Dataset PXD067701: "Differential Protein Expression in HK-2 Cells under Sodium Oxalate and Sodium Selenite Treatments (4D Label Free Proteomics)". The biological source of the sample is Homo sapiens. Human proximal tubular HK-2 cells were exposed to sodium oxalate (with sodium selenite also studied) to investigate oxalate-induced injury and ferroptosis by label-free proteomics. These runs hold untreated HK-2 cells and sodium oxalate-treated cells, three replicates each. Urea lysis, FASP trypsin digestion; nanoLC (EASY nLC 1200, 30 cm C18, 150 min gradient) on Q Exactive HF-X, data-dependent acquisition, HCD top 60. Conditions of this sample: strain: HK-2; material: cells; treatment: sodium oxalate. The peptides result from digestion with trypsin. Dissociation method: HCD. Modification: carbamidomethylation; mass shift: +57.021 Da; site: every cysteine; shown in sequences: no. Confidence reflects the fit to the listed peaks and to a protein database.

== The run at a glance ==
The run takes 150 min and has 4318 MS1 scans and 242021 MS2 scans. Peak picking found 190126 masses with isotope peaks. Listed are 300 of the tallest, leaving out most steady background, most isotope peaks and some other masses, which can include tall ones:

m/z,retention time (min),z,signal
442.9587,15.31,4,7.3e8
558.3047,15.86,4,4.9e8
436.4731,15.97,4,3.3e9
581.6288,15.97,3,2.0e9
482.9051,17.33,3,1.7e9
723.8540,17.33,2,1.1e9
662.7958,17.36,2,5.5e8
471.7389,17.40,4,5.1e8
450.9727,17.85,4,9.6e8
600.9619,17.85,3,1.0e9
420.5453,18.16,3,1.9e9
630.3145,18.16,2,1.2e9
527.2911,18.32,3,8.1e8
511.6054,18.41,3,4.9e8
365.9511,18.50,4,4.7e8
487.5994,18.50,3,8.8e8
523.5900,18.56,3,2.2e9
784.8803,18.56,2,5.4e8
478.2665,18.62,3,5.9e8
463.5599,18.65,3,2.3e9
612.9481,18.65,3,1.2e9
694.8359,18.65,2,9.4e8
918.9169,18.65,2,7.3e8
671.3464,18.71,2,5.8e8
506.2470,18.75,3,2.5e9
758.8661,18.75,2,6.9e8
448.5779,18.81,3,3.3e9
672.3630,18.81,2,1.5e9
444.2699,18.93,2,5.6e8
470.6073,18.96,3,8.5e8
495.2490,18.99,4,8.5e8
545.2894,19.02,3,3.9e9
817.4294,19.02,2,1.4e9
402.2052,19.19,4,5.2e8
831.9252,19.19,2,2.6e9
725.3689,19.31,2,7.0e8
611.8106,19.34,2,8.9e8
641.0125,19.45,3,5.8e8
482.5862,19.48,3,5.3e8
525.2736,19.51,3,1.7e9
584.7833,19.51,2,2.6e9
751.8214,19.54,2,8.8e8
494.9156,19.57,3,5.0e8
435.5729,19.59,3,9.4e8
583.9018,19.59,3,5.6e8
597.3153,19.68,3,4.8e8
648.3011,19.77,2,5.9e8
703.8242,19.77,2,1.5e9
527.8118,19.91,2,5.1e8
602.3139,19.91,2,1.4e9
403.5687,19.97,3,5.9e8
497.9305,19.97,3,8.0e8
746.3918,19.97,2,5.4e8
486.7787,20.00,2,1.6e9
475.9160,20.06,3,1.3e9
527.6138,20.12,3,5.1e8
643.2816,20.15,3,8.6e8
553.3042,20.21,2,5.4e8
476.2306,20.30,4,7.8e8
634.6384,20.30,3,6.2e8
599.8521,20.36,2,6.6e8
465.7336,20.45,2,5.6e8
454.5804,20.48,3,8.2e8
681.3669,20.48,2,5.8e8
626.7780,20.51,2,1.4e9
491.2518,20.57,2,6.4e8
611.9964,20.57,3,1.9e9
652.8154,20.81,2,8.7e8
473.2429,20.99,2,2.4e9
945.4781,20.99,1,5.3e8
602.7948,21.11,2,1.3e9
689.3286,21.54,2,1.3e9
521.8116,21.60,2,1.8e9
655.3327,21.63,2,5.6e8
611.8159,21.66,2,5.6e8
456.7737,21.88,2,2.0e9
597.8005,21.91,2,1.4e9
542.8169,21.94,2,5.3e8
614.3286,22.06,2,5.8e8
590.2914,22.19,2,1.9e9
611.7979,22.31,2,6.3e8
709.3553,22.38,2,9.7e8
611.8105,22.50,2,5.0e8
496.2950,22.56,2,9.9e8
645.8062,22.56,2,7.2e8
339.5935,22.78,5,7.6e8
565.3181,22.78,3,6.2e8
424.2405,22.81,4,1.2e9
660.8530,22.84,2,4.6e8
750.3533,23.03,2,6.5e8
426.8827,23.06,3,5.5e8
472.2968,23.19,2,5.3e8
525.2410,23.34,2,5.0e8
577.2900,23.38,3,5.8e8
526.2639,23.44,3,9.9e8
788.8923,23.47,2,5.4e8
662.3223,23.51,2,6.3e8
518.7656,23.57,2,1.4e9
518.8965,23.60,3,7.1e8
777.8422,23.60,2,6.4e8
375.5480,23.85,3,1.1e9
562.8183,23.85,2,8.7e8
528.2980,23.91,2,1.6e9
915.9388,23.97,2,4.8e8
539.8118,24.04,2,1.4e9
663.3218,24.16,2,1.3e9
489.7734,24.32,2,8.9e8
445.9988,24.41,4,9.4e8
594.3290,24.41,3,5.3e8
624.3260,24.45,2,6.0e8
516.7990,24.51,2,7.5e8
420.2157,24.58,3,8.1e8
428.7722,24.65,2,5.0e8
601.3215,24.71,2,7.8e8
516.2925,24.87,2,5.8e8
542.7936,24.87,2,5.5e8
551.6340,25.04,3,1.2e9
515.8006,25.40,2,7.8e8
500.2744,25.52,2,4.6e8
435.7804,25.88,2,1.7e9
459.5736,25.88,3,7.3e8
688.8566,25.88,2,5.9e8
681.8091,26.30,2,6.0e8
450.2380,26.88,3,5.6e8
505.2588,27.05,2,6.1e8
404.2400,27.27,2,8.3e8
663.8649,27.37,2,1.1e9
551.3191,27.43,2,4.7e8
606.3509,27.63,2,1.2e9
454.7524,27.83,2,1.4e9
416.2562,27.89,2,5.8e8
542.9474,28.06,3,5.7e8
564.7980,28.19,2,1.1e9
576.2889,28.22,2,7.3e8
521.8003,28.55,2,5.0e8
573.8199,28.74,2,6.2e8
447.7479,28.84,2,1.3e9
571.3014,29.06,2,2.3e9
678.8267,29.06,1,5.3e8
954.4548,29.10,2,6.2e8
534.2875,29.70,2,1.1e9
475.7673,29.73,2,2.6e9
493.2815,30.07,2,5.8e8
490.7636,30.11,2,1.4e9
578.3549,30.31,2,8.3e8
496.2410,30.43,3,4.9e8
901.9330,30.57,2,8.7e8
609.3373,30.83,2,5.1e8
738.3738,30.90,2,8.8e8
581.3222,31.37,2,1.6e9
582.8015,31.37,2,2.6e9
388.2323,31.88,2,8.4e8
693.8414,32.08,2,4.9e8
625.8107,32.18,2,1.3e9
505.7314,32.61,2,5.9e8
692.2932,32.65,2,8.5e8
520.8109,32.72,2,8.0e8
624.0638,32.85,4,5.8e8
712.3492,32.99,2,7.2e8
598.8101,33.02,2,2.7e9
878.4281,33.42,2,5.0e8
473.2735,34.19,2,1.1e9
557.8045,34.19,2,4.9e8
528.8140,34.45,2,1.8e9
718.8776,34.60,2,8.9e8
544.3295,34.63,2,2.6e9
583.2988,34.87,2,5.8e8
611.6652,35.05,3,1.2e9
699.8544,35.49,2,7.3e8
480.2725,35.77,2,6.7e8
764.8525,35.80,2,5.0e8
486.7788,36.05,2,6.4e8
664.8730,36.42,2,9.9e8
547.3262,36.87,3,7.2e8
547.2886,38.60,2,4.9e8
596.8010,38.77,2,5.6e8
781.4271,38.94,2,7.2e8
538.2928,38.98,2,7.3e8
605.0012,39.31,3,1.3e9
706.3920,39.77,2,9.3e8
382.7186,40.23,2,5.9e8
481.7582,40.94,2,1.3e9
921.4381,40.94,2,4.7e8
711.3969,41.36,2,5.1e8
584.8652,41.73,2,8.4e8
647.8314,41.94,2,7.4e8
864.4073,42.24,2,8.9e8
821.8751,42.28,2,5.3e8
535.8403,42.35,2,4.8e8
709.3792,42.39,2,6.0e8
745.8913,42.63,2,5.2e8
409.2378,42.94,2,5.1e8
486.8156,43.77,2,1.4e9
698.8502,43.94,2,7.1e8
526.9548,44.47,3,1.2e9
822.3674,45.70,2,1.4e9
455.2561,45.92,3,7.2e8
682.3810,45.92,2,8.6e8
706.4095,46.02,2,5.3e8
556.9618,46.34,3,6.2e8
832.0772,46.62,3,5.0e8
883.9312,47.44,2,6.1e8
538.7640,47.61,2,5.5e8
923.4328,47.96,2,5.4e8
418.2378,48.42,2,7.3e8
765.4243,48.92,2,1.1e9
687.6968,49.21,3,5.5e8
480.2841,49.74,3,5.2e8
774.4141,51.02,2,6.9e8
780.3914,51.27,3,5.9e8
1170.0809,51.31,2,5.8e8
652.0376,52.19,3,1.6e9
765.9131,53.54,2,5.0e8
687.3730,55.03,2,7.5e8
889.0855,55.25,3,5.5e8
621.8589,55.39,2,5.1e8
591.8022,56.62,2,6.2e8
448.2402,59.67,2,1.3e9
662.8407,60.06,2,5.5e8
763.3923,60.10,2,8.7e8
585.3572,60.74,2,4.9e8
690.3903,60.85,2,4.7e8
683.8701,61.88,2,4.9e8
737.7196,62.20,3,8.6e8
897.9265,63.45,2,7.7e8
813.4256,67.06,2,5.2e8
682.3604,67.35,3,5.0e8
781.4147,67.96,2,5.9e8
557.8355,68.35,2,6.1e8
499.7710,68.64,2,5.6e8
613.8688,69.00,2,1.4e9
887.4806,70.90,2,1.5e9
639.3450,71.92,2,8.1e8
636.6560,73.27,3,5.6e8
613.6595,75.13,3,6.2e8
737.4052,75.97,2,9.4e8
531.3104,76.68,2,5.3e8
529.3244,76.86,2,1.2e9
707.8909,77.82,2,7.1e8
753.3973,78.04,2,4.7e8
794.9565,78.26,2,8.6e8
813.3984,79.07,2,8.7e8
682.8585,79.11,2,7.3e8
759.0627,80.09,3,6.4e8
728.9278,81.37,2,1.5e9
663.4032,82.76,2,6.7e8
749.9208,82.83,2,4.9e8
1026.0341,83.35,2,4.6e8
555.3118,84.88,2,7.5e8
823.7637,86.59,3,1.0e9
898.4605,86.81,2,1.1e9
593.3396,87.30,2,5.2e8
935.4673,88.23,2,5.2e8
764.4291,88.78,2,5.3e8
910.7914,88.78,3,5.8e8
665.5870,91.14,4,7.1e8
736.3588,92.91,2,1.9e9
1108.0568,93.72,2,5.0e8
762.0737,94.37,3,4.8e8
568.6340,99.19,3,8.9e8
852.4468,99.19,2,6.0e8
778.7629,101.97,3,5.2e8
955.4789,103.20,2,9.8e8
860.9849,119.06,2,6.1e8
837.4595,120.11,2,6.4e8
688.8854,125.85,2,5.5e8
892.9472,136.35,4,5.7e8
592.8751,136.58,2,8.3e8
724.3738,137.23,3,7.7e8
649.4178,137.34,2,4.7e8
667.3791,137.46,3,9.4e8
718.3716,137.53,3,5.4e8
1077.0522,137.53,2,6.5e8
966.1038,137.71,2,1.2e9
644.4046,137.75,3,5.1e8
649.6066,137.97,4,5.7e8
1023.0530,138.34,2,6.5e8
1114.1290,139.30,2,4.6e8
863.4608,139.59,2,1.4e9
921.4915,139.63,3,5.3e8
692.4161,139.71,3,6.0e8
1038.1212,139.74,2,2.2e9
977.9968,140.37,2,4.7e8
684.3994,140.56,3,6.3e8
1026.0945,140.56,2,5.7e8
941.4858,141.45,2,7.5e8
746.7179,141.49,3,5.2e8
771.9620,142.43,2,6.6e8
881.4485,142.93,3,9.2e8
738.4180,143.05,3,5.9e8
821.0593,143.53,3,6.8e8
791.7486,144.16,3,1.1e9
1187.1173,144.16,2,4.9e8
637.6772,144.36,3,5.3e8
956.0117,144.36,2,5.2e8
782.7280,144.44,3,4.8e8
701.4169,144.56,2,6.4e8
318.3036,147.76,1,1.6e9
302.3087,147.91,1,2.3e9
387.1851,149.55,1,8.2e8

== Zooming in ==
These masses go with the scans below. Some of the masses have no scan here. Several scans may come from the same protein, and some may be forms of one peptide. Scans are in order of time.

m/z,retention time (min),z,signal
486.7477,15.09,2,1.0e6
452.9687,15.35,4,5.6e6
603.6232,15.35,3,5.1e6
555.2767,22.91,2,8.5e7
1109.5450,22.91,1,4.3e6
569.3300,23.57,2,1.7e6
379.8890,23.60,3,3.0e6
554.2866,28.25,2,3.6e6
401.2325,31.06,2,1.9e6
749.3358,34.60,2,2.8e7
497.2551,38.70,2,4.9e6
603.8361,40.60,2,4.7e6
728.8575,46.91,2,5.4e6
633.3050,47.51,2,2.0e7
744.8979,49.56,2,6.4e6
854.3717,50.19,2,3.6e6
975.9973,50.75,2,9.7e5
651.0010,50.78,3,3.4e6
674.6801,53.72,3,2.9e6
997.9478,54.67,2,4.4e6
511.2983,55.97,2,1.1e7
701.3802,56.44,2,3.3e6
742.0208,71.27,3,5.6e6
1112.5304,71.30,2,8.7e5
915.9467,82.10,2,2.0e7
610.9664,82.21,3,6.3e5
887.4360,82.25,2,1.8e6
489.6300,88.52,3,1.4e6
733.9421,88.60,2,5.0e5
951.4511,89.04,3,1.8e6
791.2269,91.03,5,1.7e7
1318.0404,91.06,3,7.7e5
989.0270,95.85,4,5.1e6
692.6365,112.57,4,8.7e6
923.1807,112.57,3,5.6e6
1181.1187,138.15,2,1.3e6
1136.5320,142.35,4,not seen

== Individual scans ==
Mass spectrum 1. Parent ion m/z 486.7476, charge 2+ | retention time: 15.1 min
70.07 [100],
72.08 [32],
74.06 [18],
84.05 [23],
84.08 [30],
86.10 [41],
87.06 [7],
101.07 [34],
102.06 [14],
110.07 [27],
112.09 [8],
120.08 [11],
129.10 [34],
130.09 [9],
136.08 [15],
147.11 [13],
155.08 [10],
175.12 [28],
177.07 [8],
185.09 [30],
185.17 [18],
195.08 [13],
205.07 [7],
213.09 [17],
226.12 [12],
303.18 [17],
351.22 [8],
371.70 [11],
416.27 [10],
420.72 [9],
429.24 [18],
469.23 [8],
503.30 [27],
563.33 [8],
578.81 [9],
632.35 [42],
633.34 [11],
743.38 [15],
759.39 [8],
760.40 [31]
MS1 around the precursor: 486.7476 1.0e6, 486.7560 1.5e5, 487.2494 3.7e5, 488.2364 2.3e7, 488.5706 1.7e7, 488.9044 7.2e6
Peptide call: DPQESIQR
Est. probability: 0.99
From: Serotransferrin (TF, Q29443, Bos taurus), a common contaminant
Peaks accounted for:
| m/z | ion |
|---|---|
| 70.07 | immonium P |
| 84.05 | immonium E-18 |
| 86.10 | immonium L/I |
| 101.07 | immonium Q |
| 102.06 | immonium E |
| 112.09 | immonium R-17 |
| 175.12 | y1 |
| 185.09 | a2 |
| 195.08 | b2-18 |
| 213.09 | b2 |
| 226.12 | internal PQ |
| 303.18 | y2 |
| 371.70 | y6-18^2+ |
| 416.27 | y3 |
| 420.72 | y7-17^2+ |
| 429.24 | y7^2+ |
| 503.30 | y4 |
| 632.35 | y5 |
| 743.38 | y6-17 |
| 760.40 | y6 |

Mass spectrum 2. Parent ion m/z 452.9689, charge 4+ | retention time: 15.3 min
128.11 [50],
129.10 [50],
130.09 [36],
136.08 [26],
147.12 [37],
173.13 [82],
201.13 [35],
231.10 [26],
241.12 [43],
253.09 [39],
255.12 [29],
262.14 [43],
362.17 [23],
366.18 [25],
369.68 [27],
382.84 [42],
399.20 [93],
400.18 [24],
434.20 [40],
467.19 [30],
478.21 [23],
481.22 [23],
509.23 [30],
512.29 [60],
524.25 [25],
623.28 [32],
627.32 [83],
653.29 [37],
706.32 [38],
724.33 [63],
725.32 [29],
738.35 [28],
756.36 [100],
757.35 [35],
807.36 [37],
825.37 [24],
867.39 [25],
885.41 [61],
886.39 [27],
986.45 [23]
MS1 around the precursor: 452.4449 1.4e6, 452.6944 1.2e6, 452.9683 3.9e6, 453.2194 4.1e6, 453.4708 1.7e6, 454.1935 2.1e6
Peptide call: VTGVHEEATEEDIHDK
Est. probability: 0.99
From: RNA-binding protein 8A (RBM8A, Q9Y5S9)
Peaks accounted for:
| m/z | ion |
|---|---|
| 129.10 | y1-18 |
| 130.09 | y1-17 |
| 147.12 | y1 |
| 173.13 | a2 |
| 201.13 | b2 |
| 231.10 | internal TE |
| 253.09 | internal HD |
| 262.14 | y2 |
| 369.68 | y6-18^2+ |
| 399.20 | y3 |
| 434.20 | y7-18^2+ |
| 512.29 | y4 |
| 627.32 | y5 |
| 738.35 | y6-18 |
| 756.36 | y6 |
| 867.39 | y7-18 |
| 885.41 | y7 |
| 986.45 | y8 |

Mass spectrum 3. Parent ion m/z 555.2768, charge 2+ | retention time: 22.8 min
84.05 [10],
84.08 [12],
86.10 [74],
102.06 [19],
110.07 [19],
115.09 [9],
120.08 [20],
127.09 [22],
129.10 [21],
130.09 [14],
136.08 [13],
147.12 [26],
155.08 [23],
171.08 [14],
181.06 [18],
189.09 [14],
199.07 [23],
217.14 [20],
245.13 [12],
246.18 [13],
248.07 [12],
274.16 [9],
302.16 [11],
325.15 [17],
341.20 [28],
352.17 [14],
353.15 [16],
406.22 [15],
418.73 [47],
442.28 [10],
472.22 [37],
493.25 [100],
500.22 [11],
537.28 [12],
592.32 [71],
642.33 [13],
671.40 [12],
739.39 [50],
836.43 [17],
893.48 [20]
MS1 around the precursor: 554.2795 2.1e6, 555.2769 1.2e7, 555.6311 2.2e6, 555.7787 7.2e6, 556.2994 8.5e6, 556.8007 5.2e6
Peptide call: ESGPFVSCVK
Est. probability: 0.99
From: Serotransferrin (TF, Q29443, Bos taurus), a common contaminant
Peaks accounted for:
| m/z | ion |
|---|---|
| 84.05 | immonium E-18 |
| 84.08 | immonium K-17 |
| 102.06 | a1 |
| 120.08 | immonium F |
| 127.09 | internal GP-28 |
| 129.10 | y1-18 |
| 130.09 | y1-17 |
| 147.12 | y1 |
| 155.08 | internal GP |
| 189.09 | a2 |
| 199.07 | b2-18 |
| 217.14 | internal PF-28 |
| 245.13 | internal PF |
| 246.18 | y2 |
| 248.07 | internal SC |
| 353.15 | b4-18 |
| 406.22 | y3 |
| 418.73 | y7^2+ |
| 493.25 | y4 |
| 500.22 | b5-18 |
| 592.32 | y5 |
| 739.39 | y6 |

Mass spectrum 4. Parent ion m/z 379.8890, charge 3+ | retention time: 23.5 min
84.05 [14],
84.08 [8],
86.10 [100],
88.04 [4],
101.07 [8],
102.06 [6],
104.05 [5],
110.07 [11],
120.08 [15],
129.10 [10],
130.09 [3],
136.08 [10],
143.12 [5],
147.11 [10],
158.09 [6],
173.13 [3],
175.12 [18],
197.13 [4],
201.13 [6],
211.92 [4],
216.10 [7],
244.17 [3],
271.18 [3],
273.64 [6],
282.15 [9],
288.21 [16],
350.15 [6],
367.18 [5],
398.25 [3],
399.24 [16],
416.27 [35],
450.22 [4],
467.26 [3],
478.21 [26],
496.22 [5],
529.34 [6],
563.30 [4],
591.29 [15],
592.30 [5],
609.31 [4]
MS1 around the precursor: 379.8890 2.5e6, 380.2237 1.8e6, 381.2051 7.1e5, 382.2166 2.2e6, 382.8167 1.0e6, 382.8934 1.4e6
Peptide call: ETHQLLQLR
Est. probability: 0.99
From: Heme A synthase COX15 (COX15, Q7KZN9)
Peaks accounted for:
| m/z | ion |
|---|---|
| 84.05 | immonium E-18 |
| 86.10 | immonium L/I |
| 101.07 | immonium Q |
| 102.06 | a1 |
| 110.07 | immonium H |
| 158.09 | y1-17 |
| 175.12 | y1 |
| 271.18 | y2-17 |
| 288.21 | y2 |
| 367.18 | internal THQ |
| 399.24 | y3-17 |
| 416.27 | y3 |
| 478.21 | b4-18 |
| 496.22 | b4 |
| 591.29 | b5-18 |
| 609.31 | b5 |

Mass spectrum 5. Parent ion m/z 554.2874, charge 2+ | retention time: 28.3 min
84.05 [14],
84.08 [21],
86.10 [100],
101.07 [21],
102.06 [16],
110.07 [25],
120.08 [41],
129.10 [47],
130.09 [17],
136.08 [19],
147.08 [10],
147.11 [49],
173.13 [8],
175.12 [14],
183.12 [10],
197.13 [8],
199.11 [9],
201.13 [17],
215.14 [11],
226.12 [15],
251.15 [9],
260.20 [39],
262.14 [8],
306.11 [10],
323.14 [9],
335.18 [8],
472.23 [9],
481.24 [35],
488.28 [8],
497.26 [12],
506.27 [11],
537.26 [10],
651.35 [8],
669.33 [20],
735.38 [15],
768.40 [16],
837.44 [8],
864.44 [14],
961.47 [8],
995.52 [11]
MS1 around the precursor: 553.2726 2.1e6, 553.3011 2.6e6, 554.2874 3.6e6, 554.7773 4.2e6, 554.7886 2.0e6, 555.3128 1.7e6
Peptide call: NPQVYMDIK
Est. probability: 0.99
From: Peptidyl-prolyl cis-trans isomerase E (PPIE, Q9UNP9)
Peaks accounted for:
| m/z | ion |
|---|---|
| 84.05 | immonium Q-17 |
| 84.08 | immonium K-17 |
| 86.10 | immonium L/I |
| 101.07 | immonium Q |
| 129.10 | y1-18 |
| 130.09 | y1-17 |
| 136.08 | immonium Y |
| 147.11 | y1 |
| 260.20 | y2 |
| 323.14 | b3-17 |
| 335.18 | y5^2+ |
| 497.26 | y8^2+ |
| 506.27 | y4 |
| 669.33 | y5 |
| 768.40 | y6 |

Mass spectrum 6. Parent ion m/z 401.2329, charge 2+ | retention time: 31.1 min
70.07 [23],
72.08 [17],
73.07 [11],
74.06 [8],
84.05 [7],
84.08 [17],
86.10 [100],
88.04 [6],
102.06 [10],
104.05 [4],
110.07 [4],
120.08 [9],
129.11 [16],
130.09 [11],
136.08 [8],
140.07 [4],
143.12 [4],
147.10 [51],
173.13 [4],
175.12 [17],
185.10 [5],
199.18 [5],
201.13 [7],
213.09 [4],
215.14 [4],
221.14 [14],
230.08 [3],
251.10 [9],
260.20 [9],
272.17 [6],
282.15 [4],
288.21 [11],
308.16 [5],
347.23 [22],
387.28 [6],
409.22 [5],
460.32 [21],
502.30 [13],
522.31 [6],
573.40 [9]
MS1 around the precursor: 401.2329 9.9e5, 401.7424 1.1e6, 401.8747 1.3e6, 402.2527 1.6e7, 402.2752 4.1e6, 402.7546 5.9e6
Peptide call: EGLDVLR
Est. probability: 0.55
From: Peptidyl-prolyl cis-trans isomerase E (PPIE, Q9UNP9), if the peptide is right
Peaks accounted for:
| m/z | ion |
|---|---|
| 72.08 | immonium V |
| 84.05 | immonium E-18 |
| 86.10 | immonium L/I |
| 88.04 | immonium D |
| 102.06 | a1 |
| 175.12 | y1 |
| 282.15 | b3-18 |
| 288.21 | y2 |
| 387.28 | y3 |
| 502.30 | y4 |

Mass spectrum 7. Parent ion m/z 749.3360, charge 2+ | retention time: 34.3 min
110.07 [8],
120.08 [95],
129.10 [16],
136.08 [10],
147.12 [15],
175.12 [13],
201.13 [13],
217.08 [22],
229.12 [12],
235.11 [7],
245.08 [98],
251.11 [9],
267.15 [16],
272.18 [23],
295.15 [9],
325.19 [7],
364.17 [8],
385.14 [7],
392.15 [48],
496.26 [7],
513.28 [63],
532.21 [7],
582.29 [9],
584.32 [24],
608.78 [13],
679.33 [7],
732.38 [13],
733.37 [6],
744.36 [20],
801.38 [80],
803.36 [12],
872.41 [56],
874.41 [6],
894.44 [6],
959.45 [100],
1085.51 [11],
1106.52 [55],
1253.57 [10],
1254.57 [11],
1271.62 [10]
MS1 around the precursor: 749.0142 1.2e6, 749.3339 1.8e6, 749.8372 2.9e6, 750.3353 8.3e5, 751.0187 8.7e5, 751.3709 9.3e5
Peptide call: DEFFSAGCAPGSPR
Est. probability: 0.99
From: Serotransferrin (TF, Q29443, Bos taurus), a common contaminant
Peaks accounted for:
| m/z | ion |
|---|---|
| 120.08 | immonium F |
| 175.12 | y1 |
| 217.08 | a2 |
| 245.08 | b2 |
| 267.15 | internal FF-28 |
| 272.18 | y2 |
| 295.15 | internal FF |
| 364.17 | y7-17^2+ |
| 392.15 | b3 |
| 496.26 | y5-17 |
| 513.28 | y5 |
| 584.32 | y6 |
| 744.36 | y7 |
| 801.38 | y8 |
| 872.41 | y9 |
| 959.45 | y10 |
| 1106.52 | y11 |

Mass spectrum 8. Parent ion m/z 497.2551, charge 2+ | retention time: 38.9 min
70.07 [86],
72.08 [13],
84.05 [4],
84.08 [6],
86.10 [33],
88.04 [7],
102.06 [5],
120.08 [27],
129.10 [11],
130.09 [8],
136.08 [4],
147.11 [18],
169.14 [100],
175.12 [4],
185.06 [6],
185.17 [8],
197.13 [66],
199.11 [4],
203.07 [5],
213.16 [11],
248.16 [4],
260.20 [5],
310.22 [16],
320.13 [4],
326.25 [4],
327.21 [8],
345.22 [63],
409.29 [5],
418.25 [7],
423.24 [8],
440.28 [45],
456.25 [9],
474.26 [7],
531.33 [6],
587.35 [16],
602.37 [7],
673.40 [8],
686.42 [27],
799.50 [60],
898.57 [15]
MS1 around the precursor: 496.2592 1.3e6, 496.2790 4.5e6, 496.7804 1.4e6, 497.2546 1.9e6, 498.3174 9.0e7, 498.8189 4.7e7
Peptide call: DDENFILK
Est. probability: 0.25
Alternative assignments: DDLENFLK (0.05)
Another sequence also explains some of the peaks.
From: Peptidyl-prolyl cis-trans isomerase E (PPIE, Q9UNP9), if the peptide is right
Peaks accounted for under the best match:
| m/z | ion |
|---|---|
| 84.05 | immonium E-18 |
| 84.08 | immonium K-17 |
| 86.10 | immonium L/I |
| 88.04 | a1 |
| 102.06 | immonium E |
| 120.08 | immonium F |
| 129.10 | y1-18 |
| 130.09 | y1-17 |
| 147.11 | y1 |
| 203.07 | a2 |
| 260.20 | y2 |

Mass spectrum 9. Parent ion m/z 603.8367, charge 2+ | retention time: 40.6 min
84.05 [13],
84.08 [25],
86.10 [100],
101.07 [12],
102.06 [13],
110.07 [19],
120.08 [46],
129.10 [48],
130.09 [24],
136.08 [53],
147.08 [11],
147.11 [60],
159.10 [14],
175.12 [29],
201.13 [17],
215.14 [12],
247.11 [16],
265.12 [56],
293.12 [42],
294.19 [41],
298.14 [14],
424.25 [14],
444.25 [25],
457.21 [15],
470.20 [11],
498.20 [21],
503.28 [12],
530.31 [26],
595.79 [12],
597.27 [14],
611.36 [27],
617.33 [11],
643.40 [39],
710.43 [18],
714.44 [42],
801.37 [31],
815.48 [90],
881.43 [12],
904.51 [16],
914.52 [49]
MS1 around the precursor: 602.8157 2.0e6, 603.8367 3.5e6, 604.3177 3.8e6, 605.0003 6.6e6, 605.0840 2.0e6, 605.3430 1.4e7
Peptide call: EYVTALQNLR
Est. probability: 0.99
From: Serotransferrin (TF, Q29443, Bos taurus), a common contaminant
Peaks accounted for:
| m/z | ion |
|---|---|
| 84.05 | immonium E-18 |
| 86.10 | immonium L/I |
| 101.07 | immonium Q |
| 102.06 | a1 |
| 136.08 | immonium Y |
| 175.12 | y1 |
| 201.13 | internal VT |
| 265.12 | a2 |
| 293.12 | b2 |
| 530.31 | y4 |
| 643.40 | y5 |
| 714.44 | y6 |
| 815.48 | y7 |

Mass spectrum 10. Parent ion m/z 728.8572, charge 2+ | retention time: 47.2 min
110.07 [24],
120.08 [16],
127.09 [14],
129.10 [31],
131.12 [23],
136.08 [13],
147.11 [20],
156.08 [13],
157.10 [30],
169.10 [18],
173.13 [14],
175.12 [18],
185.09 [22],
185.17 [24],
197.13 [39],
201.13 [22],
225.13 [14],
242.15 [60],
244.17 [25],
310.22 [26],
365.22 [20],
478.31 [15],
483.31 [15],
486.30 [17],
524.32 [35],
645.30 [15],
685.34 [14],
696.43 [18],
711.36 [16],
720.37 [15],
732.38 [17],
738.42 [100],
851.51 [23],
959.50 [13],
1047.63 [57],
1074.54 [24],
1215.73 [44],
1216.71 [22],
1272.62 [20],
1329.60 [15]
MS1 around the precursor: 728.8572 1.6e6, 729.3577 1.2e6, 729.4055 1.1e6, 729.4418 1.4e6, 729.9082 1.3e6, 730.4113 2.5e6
Peptide call: no reliable match

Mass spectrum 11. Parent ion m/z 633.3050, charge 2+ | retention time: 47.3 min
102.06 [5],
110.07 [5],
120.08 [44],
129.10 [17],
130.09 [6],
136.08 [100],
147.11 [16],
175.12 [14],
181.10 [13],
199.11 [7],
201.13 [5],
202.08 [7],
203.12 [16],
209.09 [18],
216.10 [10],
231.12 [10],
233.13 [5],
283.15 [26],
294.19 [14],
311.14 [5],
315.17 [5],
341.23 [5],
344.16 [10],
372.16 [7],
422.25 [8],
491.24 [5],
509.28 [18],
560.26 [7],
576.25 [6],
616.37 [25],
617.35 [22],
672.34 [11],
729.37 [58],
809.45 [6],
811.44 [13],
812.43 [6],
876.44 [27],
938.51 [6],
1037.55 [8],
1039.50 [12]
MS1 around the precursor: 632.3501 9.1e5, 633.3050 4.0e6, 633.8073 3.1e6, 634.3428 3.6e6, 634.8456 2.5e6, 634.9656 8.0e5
Peptide call: EPYFGYSGAFK
Est. probability: 0.99
From: Serotransferrin (TF, Q29443, Bos taurus), a common contaminant
Peaks accounted for:
| m/z | ion |
|---|---|
| 102.06 | a1 |
| 120.08 | immonium F |
| 129.10 | y1-18 |
| 130.09 | y1-17 |
| 136.08 | immonium Y |
| 147.11 | y1 |
| 199.11 | a2 |
| 209.09 | b2-18 |
| 216.10 | internal SGA |
| 283.15 | internal YF-28 |
| 294.19 | y2 |
| 311.14 | internal YF |
| 372.16 | b3-18 |
| 422.25 | y4 |
| 509.28 | y5 |
| 576.25 | b5-18 |
| 672.34 | y6 |
| 729.37 | y7 |
| 876.44 | y8 |
| 1039.50 | y9 |

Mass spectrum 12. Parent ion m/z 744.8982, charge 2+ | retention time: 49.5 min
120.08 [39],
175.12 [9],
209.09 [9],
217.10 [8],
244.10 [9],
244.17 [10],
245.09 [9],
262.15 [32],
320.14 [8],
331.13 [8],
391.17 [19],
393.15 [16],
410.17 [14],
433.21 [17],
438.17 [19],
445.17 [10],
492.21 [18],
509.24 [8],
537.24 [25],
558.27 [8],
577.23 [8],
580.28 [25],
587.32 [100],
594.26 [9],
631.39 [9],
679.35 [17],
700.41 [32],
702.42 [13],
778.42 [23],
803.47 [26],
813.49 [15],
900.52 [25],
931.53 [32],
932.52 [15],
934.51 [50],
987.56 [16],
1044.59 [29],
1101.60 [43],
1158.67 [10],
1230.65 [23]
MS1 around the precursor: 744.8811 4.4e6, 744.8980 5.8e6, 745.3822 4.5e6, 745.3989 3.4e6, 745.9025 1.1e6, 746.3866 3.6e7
Peptide call: SDQNLQTALELTR
Est. probability: 0.99
From: Importin-7 (IPO7, O95373)
Peaks accounted for:
| m/z | ion |
|---|---|
| 175.12 | y1 |
| 331.13 | b3 |
| 445.17 | b4 |
| 558.27 | b5 |
| 631.39 | y5 |
| 702.42 | y6 |
| 803.47 | y7 |
| 931.53 | y8 |
| 1158.67 | y10 |

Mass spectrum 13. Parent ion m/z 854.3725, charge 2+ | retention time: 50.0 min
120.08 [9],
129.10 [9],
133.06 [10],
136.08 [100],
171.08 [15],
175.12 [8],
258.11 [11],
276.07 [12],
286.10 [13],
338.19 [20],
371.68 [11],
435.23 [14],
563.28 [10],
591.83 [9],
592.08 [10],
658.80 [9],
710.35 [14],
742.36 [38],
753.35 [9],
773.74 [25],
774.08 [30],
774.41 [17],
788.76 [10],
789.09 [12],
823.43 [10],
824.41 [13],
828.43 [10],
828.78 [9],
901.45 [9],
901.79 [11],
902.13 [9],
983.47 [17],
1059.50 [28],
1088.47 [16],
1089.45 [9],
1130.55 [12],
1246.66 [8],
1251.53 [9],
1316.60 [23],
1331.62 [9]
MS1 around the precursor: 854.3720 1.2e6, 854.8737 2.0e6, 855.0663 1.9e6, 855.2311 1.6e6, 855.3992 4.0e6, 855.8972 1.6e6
Peptide call: DCTSNFCLFQSNSK
Est. probability: 0.99
From: Serotransferrin (TF, Q29443, Bos taurus), a common contaminant
Peaks accounted for:
| m/z | ion |
|---|---|
| 120.08 | immonium F |
| 129.10 | y1-18 |
| 276.07 | b2 |
| 435.23 | y4 |
| 563.28 | y5 |
| 710.35 | y6 |
| 823.43 | y7 |
| 983.47 | y8 |
| 1130.55 | y9 |
| 1331.62 | y11 |

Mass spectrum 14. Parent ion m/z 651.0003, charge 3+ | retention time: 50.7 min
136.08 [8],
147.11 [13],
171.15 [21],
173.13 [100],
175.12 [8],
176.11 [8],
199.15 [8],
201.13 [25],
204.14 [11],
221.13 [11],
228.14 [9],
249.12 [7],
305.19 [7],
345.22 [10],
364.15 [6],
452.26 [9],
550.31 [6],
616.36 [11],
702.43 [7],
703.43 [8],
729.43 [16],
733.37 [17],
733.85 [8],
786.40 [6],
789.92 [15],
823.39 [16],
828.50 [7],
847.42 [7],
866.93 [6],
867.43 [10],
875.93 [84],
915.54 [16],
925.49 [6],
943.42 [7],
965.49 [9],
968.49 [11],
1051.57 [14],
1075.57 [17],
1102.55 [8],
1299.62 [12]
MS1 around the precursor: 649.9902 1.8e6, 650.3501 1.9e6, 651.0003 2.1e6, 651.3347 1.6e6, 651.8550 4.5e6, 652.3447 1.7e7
Peptide call: TVGDINTERPGMLDFTGK
Est. probability: 0.99
From: Acyl-CoA-binding protein (DBI, P07108)
Peaks accounted for:
| m/z | ion |
|---|---|
| 147.11 | y1 |
| 173.13 | a2 |
| 201.13 | b2 |
| 204.14 | y2 |
| 228.14 | internal IN |
| 305.19 | y3 |
| 364.15 | internal DFT |
| 452.26 | y4 |
| 733.37 | y13^2+ |
| 789.92 | y14^2+ |
| 847.42 | y15^2+ |
| 866.93 | y16-18^2+ |
| 867.43 | y16-18^2+ 13C |
| 875.93 | y16^2+ |
| 965.49 | y9 |
| 968.49 | b9-18 |

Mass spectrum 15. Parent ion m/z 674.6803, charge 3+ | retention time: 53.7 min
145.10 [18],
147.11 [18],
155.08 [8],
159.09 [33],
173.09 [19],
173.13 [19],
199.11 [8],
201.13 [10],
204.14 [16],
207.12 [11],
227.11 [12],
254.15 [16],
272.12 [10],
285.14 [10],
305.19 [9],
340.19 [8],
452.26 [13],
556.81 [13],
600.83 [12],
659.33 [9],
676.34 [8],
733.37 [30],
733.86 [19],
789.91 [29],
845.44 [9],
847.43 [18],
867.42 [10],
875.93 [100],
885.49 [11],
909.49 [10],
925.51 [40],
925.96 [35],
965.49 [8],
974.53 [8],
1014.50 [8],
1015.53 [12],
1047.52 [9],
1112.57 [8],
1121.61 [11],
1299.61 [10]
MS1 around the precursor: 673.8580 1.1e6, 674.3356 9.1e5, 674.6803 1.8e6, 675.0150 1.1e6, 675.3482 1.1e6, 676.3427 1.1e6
Compared with scan 14, this peptide measures about 71.04 Da heavier. Recurring here: that scan's y2, y3, y4, y9, y13^2+, y14^2+, y15^2+ and y16^2+.
Peptide call: ATVGDINTERPGMLDFTGK
Est. probability: 0.99
From: Acyl-CoA-binding protein (DBI, P07108)
Peaks accounted for:
| m/z | ion |
|---|---|
| 145.10 | a2 |
| 147.11 | y1 |
| 155.08 | b2-18 |
| 173.09 | b2 |
| 173.13 | internal TV-28 |
| 201.13 | internal TV |
| 204.14 | y2 |
| 254.15 | b3-18 |
| 305.19 | y3 |
| 452.26 | y4 |
| 676.34 | y12^2+ |
| 733.37 | y13^2+ |
| 789.91 | y14^2+ |
| 847.43 | y15^2+ |
| 867.42 | y16-17^2+ |
| 875.93 | y16^2+ |
| 965.49 | y9 |
| 1121.61 | y10 |

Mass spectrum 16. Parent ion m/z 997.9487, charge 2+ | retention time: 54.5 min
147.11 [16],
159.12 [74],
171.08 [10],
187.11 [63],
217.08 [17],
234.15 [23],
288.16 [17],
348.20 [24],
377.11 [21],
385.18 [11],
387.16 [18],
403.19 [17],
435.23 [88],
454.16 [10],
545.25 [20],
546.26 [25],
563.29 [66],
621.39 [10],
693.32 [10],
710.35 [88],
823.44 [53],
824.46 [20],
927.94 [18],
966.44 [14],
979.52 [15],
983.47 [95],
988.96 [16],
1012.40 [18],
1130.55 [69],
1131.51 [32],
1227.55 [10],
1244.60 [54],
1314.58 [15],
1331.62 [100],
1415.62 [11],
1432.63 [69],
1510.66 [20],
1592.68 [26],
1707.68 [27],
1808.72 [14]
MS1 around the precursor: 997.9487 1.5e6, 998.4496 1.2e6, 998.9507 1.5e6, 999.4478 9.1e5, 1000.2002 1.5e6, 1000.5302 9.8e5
Against scan 13, this peptide measures about 287.15 Da heavier. Recurring here: that scan's y4, y5, y6, y7, y8, y9 and y11.
Peptide call: SVTDCTSNFCLFQSNSK
Est. probability: 0.99
From: Serotransferrin (TF, Q29443, Bos taurus), a common contaminant
Peaks accounted for:
| m/z | ion |
|---|---|
| 147.11 | y1 |
| 159.12 | a2 |
| 187.11 | b2 |
| 217.08 | internal TD |
| 234.15 | y2 |
| 288.16 | b3 |
| 348.20 | y3 |
| 385.18 | b4-18 |
| 403.19 | b4 |
| 435.23 | y4 |
| 546.26 | y5-17 |
| 563.29 | y5 |
| 693.32 | y6-17 |
| 710.35 | y6 |
| 823.44 | y7 |
| 966.44 | y8-17 |
| 983.47 | y8 |
| 988.96 | precursor-18^2+ |
| 1012.40 | b9 |
| 1130.55 | y9 |
| 1227.55 | y10-17 |
| 1244.60 | y10 |
| 1314.58 | y11-17 |
| 1331.62 | y11 |
| 1415.62 | y12-17 |
| 1432.63 | b12 |
| 1592.68 | y13 |

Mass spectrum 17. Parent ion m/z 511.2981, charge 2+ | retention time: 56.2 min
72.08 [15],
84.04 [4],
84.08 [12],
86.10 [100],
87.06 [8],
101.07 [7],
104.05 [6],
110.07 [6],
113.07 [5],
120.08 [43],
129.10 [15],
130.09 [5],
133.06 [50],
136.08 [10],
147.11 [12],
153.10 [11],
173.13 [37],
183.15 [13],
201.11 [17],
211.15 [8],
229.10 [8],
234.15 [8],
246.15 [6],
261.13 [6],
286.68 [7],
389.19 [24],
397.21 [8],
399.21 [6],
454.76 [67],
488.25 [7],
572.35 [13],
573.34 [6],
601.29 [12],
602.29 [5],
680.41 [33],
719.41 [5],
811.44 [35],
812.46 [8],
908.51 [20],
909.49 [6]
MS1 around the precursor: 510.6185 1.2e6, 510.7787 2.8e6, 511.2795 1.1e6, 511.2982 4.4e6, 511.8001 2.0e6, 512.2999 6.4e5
Peptide call: IPMGLLYSK
Est. probability: 0.99
From: Serotransferrin (TF, Q29443, Bos taurus), a common contaminant
Peaks accounted for:
| m/z | ion |
|---|---|
| 84.08 | immonium K-17 |
| 86.10 | immonium L/I |
| 104.05 | immonium M |
| 129.10 | y1-18 |
| 130.09 | y1-17 |
| 136.08 | immonium Y |
| 147.11 | y1 |
| 183.15 | a2 |
| 201.11 | internal PM-28 |
| 211.15 | b2 |
| 229.10 | internal PM |
| 234.15 | y2 |
| 397.21 | y3 |
| 399.21 | b4 |
| 454.76 | y8^2+ |
| 680.41 | y6 |
| 811.44 | y7 |
| 908.51 | y8 |

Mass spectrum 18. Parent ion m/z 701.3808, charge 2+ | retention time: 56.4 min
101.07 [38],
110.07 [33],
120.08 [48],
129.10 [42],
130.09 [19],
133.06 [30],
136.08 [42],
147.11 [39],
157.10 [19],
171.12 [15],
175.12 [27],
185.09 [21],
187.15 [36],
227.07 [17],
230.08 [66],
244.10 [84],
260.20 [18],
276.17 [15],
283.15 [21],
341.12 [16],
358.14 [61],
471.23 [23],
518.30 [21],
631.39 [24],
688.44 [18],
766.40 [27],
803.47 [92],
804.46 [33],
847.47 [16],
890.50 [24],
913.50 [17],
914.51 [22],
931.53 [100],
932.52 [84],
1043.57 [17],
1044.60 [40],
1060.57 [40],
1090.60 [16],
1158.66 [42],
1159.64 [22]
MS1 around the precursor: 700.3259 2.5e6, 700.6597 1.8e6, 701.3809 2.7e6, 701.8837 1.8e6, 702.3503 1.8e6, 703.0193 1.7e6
Against scan 12, this peptide measures about 87.03 Da lighter. Recurring here: scan 12's y1, y5, y7, y8 and y10. Shifted by that mass: that scan's b3 to 244.10 (b2 here), b4 to 358.14 (b3 here), b5 to 471.23 (b4 here).
Peptide call: DQNLQTALELTR
Est. probability: 0.99
From: Importin-7 (IPO7, O95373)
Peaks accounted for:
| m/z | ion |
|---|---|
| 101.07 | immonium Q |
| 175.12 | y1 |
| 227.07 | b2-17 |
| 244.10 | b2 |
| 276.17 | y2 |
| 341.12 | b3-17 |
| 358.14 | b3 |
| 471.23 | b4 |
| 518.30 | y4 |
| 631.39 | y5 |
| 803.47 | y7 |
| 914.51 | y8-17 |
| 931.53 | y8 |
| 1158.66 | y10 |

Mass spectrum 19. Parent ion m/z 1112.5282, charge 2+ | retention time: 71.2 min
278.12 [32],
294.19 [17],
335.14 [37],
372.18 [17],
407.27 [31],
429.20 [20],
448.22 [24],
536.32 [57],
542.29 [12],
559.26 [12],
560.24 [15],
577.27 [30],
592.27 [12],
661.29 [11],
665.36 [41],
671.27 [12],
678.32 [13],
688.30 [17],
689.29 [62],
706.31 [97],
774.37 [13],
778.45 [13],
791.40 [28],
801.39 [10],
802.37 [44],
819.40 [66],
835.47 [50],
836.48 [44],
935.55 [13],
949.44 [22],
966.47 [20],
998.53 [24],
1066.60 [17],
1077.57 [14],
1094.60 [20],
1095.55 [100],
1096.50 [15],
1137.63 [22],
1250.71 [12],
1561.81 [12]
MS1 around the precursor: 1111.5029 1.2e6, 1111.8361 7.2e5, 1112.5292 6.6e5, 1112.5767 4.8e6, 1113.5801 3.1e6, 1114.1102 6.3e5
Peptide call: DDYQECYLAMVPSHAVVAR
Est. probability: 0.90
From: Serotransferrin (TF, Q29443, Bos taurus), a common contaminant
Peaks accounted for:
| m/z | ion |
|---|---|
| 836.48 | y8 |
| 935.55 | y9 |
| 1066.60 | y10 |
| 1137.63 | y11 |
| 1250.71 | y12 |

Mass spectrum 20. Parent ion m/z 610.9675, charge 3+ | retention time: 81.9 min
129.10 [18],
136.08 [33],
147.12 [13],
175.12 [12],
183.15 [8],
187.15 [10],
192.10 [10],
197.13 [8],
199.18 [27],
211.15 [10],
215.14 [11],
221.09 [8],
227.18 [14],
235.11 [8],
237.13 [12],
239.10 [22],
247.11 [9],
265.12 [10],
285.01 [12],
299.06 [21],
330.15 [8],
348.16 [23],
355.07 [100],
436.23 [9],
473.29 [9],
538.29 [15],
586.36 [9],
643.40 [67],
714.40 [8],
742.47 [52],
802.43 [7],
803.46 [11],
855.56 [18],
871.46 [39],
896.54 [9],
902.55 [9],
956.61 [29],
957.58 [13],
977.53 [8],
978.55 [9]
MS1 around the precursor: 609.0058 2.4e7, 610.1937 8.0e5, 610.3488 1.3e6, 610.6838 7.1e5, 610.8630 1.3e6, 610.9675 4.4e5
Peptide call: GEADAMSLDGGYLYIAGK
Est. probability: 0.60
From: Serotransferrin (TF, Q29443, Bos taurus), a common contaminant, if the peptide is right
Peaks accounted for:
| m/z | ion |
|---|---|
| 129.10 | y1-18 |
| 136.08 | immonium Y |
| 147.12 | y1 |

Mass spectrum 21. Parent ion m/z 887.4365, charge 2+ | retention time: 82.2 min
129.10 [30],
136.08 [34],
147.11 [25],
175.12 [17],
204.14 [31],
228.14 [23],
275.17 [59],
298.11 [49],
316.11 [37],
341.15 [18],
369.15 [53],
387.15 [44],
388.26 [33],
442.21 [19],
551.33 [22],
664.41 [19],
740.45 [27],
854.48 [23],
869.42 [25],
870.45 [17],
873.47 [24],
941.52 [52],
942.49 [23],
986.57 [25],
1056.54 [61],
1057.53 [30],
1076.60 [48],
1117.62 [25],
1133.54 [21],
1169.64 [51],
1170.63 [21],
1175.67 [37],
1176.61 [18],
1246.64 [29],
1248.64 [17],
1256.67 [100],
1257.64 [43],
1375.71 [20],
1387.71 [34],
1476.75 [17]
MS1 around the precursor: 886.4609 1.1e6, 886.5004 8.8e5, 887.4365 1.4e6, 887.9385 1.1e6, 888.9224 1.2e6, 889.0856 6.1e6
Peptide call: EADAMSLDGGYLYIAGK
Est. probability: 0.99
From: Serotransferrin (TF, Q29443, Bos taurus), a common contaminant
Peaks accounted for:
| m/z | ion |
|---|---|
| 129.10 | y1-18 |
| 136.08 | immonium Y |
| 147.11 | y1 |
| 204.14 | y2 |
| 275.17 | y3 |
| 298.11 | b3-18 |
| 316.11 | b3 |
| 369.15 | b4-18 |
| 387.15 | b4 |
| 388.26 | y4 |
| 551.33 | y5 |
| 664.41 | y6 |
| 941.52 | y9 |
| 1056.54 | y10 |
| 1169.64 | y11 |
| 1256.67 | y12 |
| 1387.71 | y13 |

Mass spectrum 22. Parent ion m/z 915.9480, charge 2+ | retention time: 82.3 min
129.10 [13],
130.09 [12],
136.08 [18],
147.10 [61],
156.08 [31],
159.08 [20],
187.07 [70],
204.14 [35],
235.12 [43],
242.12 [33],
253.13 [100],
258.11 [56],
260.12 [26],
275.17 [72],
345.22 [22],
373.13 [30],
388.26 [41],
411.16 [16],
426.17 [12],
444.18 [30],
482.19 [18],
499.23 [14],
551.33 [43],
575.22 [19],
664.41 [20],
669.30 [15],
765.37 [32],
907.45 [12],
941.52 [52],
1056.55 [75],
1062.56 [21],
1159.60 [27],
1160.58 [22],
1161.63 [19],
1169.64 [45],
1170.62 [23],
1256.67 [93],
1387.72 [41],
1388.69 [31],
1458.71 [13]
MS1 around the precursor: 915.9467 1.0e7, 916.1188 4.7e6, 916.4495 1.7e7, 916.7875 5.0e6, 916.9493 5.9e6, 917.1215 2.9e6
Compared with scan 21, this peptide measures about 57.02 Da heavier. Recurring here: that scan's y4, y5, y6, y9, y10, y11, y12 and y13. Moved by the same mass: scan 21's b4 to 444.18 (b5 here).
Peptide call: GEADAMSLDGGYLYIAGK
Est. probability: 0.99
From: Serotransferrin (TF, Q29443, Bos taurus), a common contaminant
Peaks accounted for:
| m/z | ion |
|---|---|
| 129.10 | y1-18 |
| 130.09 | y1-17 |
| 136.08 | immonium Y |
| 159.08 | a2 |
| 187.07 | b2 |
| 204.14 | y2 |
| 258.11 | b3 |
| 275.17 | y3 |
| 388.26 | y4 |
| 426.17 | b5-18 |
| 444.18 | b5 |
| 551.33 | y5 |
| 575.22 | b6 |
| 664.41 | y6 |
| 941.52 | y9 |
| 1056.55 | y10 |
| 1169.64 | y11 |
| 1256.67 | y12 |
| 1387.72 | y13 |

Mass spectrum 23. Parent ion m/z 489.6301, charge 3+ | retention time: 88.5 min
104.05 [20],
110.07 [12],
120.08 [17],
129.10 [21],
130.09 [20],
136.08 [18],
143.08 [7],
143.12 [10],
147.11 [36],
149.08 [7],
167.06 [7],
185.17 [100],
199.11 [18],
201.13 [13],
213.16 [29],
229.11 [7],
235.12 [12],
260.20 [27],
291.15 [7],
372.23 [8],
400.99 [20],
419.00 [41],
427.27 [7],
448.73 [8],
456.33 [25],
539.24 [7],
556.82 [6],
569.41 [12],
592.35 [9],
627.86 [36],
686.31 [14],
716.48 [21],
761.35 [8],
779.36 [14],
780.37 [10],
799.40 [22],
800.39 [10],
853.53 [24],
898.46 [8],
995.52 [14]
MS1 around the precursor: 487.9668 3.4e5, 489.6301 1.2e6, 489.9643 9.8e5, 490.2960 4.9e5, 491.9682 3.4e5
Peptide call: LVAAMQHFLPVLK
Est. probability: 0.99
From: Importin-7 (IPO7, O95373)
Peaks accounted for:
| m/z | ion |
|---|---|
| 104.05 | immonium M |
| 110.07 | immonium H |
| 120.08 | immonium F |
| 129.10 | y1-18 |
| 130.09 | y1-17 |
| 143.08 | internal AA |
| 147.11 | y1 |
| 185.17 | a2 |
| 213.16 | b2 |
| 260.20 | y2 |
| 427.27 | y7^2+ |
| 456.33 | y4 |
| 556.82 | y9^2+ |
| 569.41 | y5 |
| 592.35 | y10^2+ |
| 627.86 | y11^2+ |
| 716.48 | y6 |
| 853.53 | y7 |
| 898.46 | b8 |

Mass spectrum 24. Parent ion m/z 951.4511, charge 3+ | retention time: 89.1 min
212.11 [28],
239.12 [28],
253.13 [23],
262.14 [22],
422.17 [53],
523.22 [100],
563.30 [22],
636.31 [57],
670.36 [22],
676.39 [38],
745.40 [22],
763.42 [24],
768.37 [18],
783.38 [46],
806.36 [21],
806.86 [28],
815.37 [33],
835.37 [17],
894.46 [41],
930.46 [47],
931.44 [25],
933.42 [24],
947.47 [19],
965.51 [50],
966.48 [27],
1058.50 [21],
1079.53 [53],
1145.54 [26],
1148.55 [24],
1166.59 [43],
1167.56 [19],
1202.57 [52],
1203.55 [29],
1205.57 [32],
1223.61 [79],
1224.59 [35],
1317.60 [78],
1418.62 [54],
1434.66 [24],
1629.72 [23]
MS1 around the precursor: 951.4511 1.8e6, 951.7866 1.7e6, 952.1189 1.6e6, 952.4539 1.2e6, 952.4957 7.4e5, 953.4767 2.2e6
Peptide call: HTGPGLLSMANSGPNTN[Deamidated]GSQFFLTCDK
Est. probability: 0.95
From: Peptidyl-prolyl cis-trans isomerase E (PPIE, Q9UNP9)
Peaks accounted for:
| m/z | ion |
|---|---|
| 212.11 | internal PN |
| 239.12 | b2 |
| 262.14 | y2 |
| 422.17 | y3 |
| 523.22 | y4 |
| 563.30 | b6 |
| 636.31 | y5 |
| 676.39 | b7 |
| 745.40 | b8-18 |
| 763.42 | b8 |
| 768.37 | b16^2+ |
| 783.38 | y6 |
| 806.36 | y14-18^2+ |
| 806.86 | y14-17^2+ |
| 815.37 | y14^2+ |
| 835.37 | y15-17^2+ |
| 894.46 | b9 |
| 930.46 | y7 |
| 947.47 | b10-18 |
| 965.51 | b10 |
| 1058.50 | y8 |
| 1079.53 | b11 |
| 1145.54 | y9 |
| 1148.55 | b12-18 |
| 1166.59 | b12 |
| 1202.57 | y10 |
| 1205.57 | b13-18 |
| 1223.61 | b13 |
| 1317.60 | y11 |
| 1418.62 | y12 |
| 1434.66 | b15 |
| 1629.72 | y14 |

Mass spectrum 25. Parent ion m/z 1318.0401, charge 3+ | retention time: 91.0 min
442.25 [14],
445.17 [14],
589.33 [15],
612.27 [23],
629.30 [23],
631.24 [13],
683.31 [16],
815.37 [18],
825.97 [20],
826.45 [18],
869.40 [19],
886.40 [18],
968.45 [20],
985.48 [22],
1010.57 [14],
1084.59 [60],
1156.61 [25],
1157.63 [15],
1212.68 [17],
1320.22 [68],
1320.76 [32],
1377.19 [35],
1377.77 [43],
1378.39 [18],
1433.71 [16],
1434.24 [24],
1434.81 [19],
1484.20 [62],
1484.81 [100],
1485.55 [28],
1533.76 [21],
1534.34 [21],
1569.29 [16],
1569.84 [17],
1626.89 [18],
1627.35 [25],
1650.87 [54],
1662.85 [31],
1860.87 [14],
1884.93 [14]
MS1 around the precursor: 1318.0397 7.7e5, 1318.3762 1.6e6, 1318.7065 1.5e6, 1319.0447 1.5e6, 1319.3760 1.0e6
Peptide call: AISNNEADAVTLDGGLVYEAGLKPNNLKPVVAEFHGTK
Est. probability: 0.90
From: Serotransferrin (TF, Q29443, Bos taurus), a common contaminant
Peaks accounted for:
| m/z | ion |
|---|---|
| 442.25 | y4 |
| 445.17 | internal SNNE |
| 589.33 | y5 |
| 612.27 | b6-17 |
| 629.30 | b6 |
| 683.31 | b7-17 |
| 815.37 | b8 |
| 825.97 | y15^2+ |
| 886.40 | b9 |
| 968.45 | b10-17 |
| 985.48 | b10 |
| 1010.57 | y19^2+ |
| 1084.59 | y10 |
| 1156.61 | y21^2+ |
| 1212.68 | y11 |
| 1626.89 | y31^2+ |
| 1650.87 | y15 |

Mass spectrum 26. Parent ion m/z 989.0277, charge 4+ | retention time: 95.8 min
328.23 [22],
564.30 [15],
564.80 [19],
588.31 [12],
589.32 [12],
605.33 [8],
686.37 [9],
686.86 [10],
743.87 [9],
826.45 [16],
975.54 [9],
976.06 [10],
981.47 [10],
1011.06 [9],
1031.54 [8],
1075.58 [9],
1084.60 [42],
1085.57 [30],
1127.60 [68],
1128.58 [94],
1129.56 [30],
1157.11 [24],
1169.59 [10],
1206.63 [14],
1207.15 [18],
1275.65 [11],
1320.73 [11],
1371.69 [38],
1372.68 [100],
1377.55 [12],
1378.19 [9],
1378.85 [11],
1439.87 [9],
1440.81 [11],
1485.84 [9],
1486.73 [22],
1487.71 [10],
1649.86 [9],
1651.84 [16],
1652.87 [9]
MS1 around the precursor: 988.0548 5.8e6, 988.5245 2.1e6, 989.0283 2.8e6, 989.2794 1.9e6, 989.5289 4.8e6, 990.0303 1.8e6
Peptide call: not identified

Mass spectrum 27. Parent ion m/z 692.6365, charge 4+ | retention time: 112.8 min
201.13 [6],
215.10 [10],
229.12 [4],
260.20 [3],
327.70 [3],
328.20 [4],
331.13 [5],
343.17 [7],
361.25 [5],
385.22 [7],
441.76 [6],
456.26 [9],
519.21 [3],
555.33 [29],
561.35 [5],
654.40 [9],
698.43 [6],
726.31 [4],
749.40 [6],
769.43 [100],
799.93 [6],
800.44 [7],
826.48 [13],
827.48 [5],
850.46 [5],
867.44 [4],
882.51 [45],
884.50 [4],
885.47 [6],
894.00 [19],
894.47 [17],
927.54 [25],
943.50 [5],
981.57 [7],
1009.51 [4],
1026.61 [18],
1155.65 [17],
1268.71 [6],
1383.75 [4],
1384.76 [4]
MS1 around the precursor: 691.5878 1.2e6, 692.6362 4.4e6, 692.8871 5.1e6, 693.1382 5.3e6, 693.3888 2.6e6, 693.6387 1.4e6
Peptide call: TGVAVARAVGSVTVYYEVAGHLRTYK
Est. probability: 0.60
From: Nuclear pore membrane glycoprotein 210 (NUP210, Q8TEM1), if the peptide is right
Peaks accounted for:
| m/z | ion |
|---|---|
| 328.20 | b7^2+ |
| 441.76 | b10^2+ |
| 799.93 | y13^2+ |
| 800.44 | y6-17 |
| 850.46 | y14^2+ |
| 882.51 | b10 |
| 943.50 | y16^2+ |
| 1155.65 | y10-18 |
| 1268.71 | b14 |

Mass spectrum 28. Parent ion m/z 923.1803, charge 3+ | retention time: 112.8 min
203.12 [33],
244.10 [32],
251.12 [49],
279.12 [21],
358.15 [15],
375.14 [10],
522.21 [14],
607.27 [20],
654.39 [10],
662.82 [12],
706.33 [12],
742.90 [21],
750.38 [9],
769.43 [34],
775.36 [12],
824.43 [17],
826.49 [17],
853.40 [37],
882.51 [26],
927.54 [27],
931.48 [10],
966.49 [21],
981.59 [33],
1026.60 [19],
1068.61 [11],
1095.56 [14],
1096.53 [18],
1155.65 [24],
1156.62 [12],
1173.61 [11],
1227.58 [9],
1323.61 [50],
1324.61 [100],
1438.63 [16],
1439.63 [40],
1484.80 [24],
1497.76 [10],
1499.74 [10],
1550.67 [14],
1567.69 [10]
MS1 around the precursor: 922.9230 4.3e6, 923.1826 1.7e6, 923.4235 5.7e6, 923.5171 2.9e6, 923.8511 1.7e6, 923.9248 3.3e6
Peptide call: TGVAVARAVGSVTVYYEVAGHLRTYK
Est. probability: 0.60
From: Nuclear pore membrane glycoprotein 210 (NUP210, Q8TEM1), if the peptide is right
Peaks accounted for:
| m/z | ion |
|---|---|
| 750.38 | y12^2+ |
| 882.51 | b10 |
| 1026.60 | y9-18 |
| 1068.61 | b12 |
| 1155.65 | y10-18 |
| 1156.62 | y10-17 |
| 1499.74 | y12 |

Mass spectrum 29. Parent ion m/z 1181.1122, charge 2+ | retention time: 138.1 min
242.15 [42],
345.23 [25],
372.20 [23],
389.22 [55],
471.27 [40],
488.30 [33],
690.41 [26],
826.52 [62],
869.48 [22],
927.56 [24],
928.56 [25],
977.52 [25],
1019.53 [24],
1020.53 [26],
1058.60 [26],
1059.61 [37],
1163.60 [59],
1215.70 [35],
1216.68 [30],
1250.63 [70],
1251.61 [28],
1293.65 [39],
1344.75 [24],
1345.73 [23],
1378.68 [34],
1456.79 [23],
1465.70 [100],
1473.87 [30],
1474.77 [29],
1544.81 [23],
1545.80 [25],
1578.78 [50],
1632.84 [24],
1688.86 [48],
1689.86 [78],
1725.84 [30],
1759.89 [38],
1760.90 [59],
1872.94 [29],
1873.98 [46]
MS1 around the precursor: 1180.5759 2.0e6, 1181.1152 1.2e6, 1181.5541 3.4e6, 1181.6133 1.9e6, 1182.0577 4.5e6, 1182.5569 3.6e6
Peptide call: ILTFLESTYIPPSYISEMEK
Est. probability: 0.60
Alternative assignments: ASEAEMVSAIKPPREEFLNSR (0.15)
Another sequence also explains some of the peaks.
From: Nuclear pore membrane glycoprotein 210 (NUP210, Q8TEM1), if the peptide is right
Peaks accounted for under the best match:
| m/z | ion |
|---|---|
| 1293.65 | y11 |

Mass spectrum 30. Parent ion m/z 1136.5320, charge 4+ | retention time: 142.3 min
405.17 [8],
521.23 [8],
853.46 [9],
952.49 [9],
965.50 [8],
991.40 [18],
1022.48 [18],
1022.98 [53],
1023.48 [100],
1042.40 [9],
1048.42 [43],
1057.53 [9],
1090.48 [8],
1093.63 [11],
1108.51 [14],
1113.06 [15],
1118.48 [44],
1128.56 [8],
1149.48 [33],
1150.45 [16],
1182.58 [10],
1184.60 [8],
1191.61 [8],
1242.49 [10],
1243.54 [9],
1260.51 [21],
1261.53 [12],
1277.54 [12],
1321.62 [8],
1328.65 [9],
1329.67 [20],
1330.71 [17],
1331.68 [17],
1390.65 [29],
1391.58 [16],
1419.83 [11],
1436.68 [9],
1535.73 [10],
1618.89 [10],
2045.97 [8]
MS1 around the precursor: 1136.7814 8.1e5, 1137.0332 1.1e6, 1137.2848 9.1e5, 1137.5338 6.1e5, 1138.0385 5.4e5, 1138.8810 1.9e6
Peptide call: MICEYSEEVTPIAVEMTQHLAMTFNQVIQTGPDEEGSDDK
Est. probability: 0.60
From: Importin-7 (IPO7, O95373), if the peptide is right
Peaks accounted for:
| m/z | ion |
|---|---|
| 405.17 | b3 |
| 521.23 | y5 |
| 991.40 | y9 |
| 1042.40 | b8 |
| 1048.42 | y10 |
| 1149.48 | y11 |
| 1260.51 | y12-17 |
| 1277.54 | y12 |

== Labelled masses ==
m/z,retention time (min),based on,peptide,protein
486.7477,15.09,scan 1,DPQESIQR,"TF of Bos taurus, a contaminant"
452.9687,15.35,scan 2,VTGVHEEATEEDIHDK,RBM8A
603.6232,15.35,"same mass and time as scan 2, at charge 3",VTGVHEEATEEDIHDK,RBM8A
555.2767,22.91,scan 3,ESGPFVSCVK,"TF of Bos taurus, a contaminant"
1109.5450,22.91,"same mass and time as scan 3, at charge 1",ESGPFVSCVK,"TF of Bos taurus, a contaminant"
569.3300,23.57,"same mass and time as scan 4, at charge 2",ETHQLLQLR,COX15
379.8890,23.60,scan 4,ETHQLLQLR,COX15
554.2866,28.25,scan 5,NPQVYMDIK,PPIE
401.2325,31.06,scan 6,EGLDVLR (uncertain),"PPIE, if the peptide is right"
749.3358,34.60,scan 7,DEFFSAGCAPGSPR,"TF of Bos taurus, a contaminant"
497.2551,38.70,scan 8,DDENFILK (only a guess),"PPIE, if the peptide is right"
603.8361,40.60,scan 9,EYVTALQNLR,"TF of Bos taurus, a contaminant"
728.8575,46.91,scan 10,unlabelled,-
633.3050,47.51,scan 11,EPYFGYSGAFK,"TF of Bos taurus, a contaminant"
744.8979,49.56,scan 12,SDQNLQTALELTR,IPO7
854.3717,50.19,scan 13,DCTSNFCLFQSNSK,"TF of Bos taurus, a contaminant"
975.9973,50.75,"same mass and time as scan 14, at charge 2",TVGDINTERPGMLDFTGK,DBI
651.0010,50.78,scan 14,TVGDINTERPGMLDFTGK,DBI
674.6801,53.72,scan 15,ATVGDINTERPGMLDFTGK,DBI
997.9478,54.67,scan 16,SVTDCTSNFCLFQSNSK,"TF of Bos taurus, a contaminant"
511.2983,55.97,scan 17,IPMGLLYSK,"TF of Bos taurus, a contaminant"
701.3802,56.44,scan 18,DQNLQTALELTR,IPO7
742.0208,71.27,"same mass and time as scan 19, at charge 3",DDYQECYLAMVPSHAVVAR,"TF of Bos taurus, a contaminant"
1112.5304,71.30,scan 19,DDYQECYLAMVPSHAVVAR,"TF of Bos taurus, a contaminant"
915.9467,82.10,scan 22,GEADAMSLDGGYLYIAGK,"TF of Bos taurus, a contaminant"
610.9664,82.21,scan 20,GEADAMSLDGGYLYIAGK (uncertain),"TF of Bos taurus, a contaminant, if the peptide is right"
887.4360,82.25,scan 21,EADAMSLDGGYLYIAGK,"TF of Bos taurus, a contaminant"
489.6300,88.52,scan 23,LVAAMQHFLPVLK,IPO7
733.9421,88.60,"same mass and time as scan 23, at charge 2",LVAAMQHFLPVLK,IPO7
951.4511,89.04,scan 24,HTGPGLLSMANSGPNTN[Deamidated]GSQFFLTCDK,PPIE
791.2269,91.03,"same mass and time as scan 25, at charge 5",AISNNEADAVTLDGGLVYEAGLKPNNLKPVVAEFHGTK,"TF of Bos taurus, a contaminant"
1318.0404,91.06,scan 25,AISNNEADAVTLDGGLVYEAGLKPNNLKPVVAEFHGTK,"TF of Bos taurus, a contaminant"
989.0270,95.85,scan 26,unlabelled,-
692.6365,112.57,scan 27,TGVAVARAVGSVTVYYEVAGHLRTYK (uncertain),"NUP210, if the peptide is right"
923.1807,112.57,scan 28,TGVAVARAVGSVTVYYEVAGHLRTYK (uncertain),"NUP210, if the peptide is right"
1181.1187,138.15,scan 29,ILTFLESTYIPPSYISEMEK (uncertain),"NUP210, if the peptide is right"
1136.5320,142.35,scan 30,MICEYSEEVTPIAVEMTQHLAMTFNQVIQTGPDEEGSDDK (uncertain),"IPO7, if the peptide is right"

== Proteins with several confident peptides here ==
- Scans 1, 3, 7, 9, 11, 13, 16, 17, 19, 21, 22 and 25: 12 peptides of Serotransferrin (TF, Q29443, Bos taurus), a common contaminant. These scans cover residues 50-59, 69-106, 159-166, 206-216, 259-277, 341-350, 406-423, 485-493, 500-513 and 637-653 of its 704 residues. Scan 20 may belong here too.
- Scans 5 and 24: 2 peptides of Peptidyl-prolyl cis-trans isomerase E (PPIE, Q9UNP9). These scans cover residues 139-147 and 228-254 of its 301 residues. Scans 6 and 8 may belong here too.
- Scans 12, 18 and 23: 3 peptides of Importin-7 (IPO7, O95373). These scans cover residues 170-182 and 490-502 of its 1038 residues. Scan 30 may belong here too.
- Scans 14 and 15: 2 peptides of Acyl-CoA-binding protein (DBI, P07108). These scans cover residues 35-53 of its 87 residues.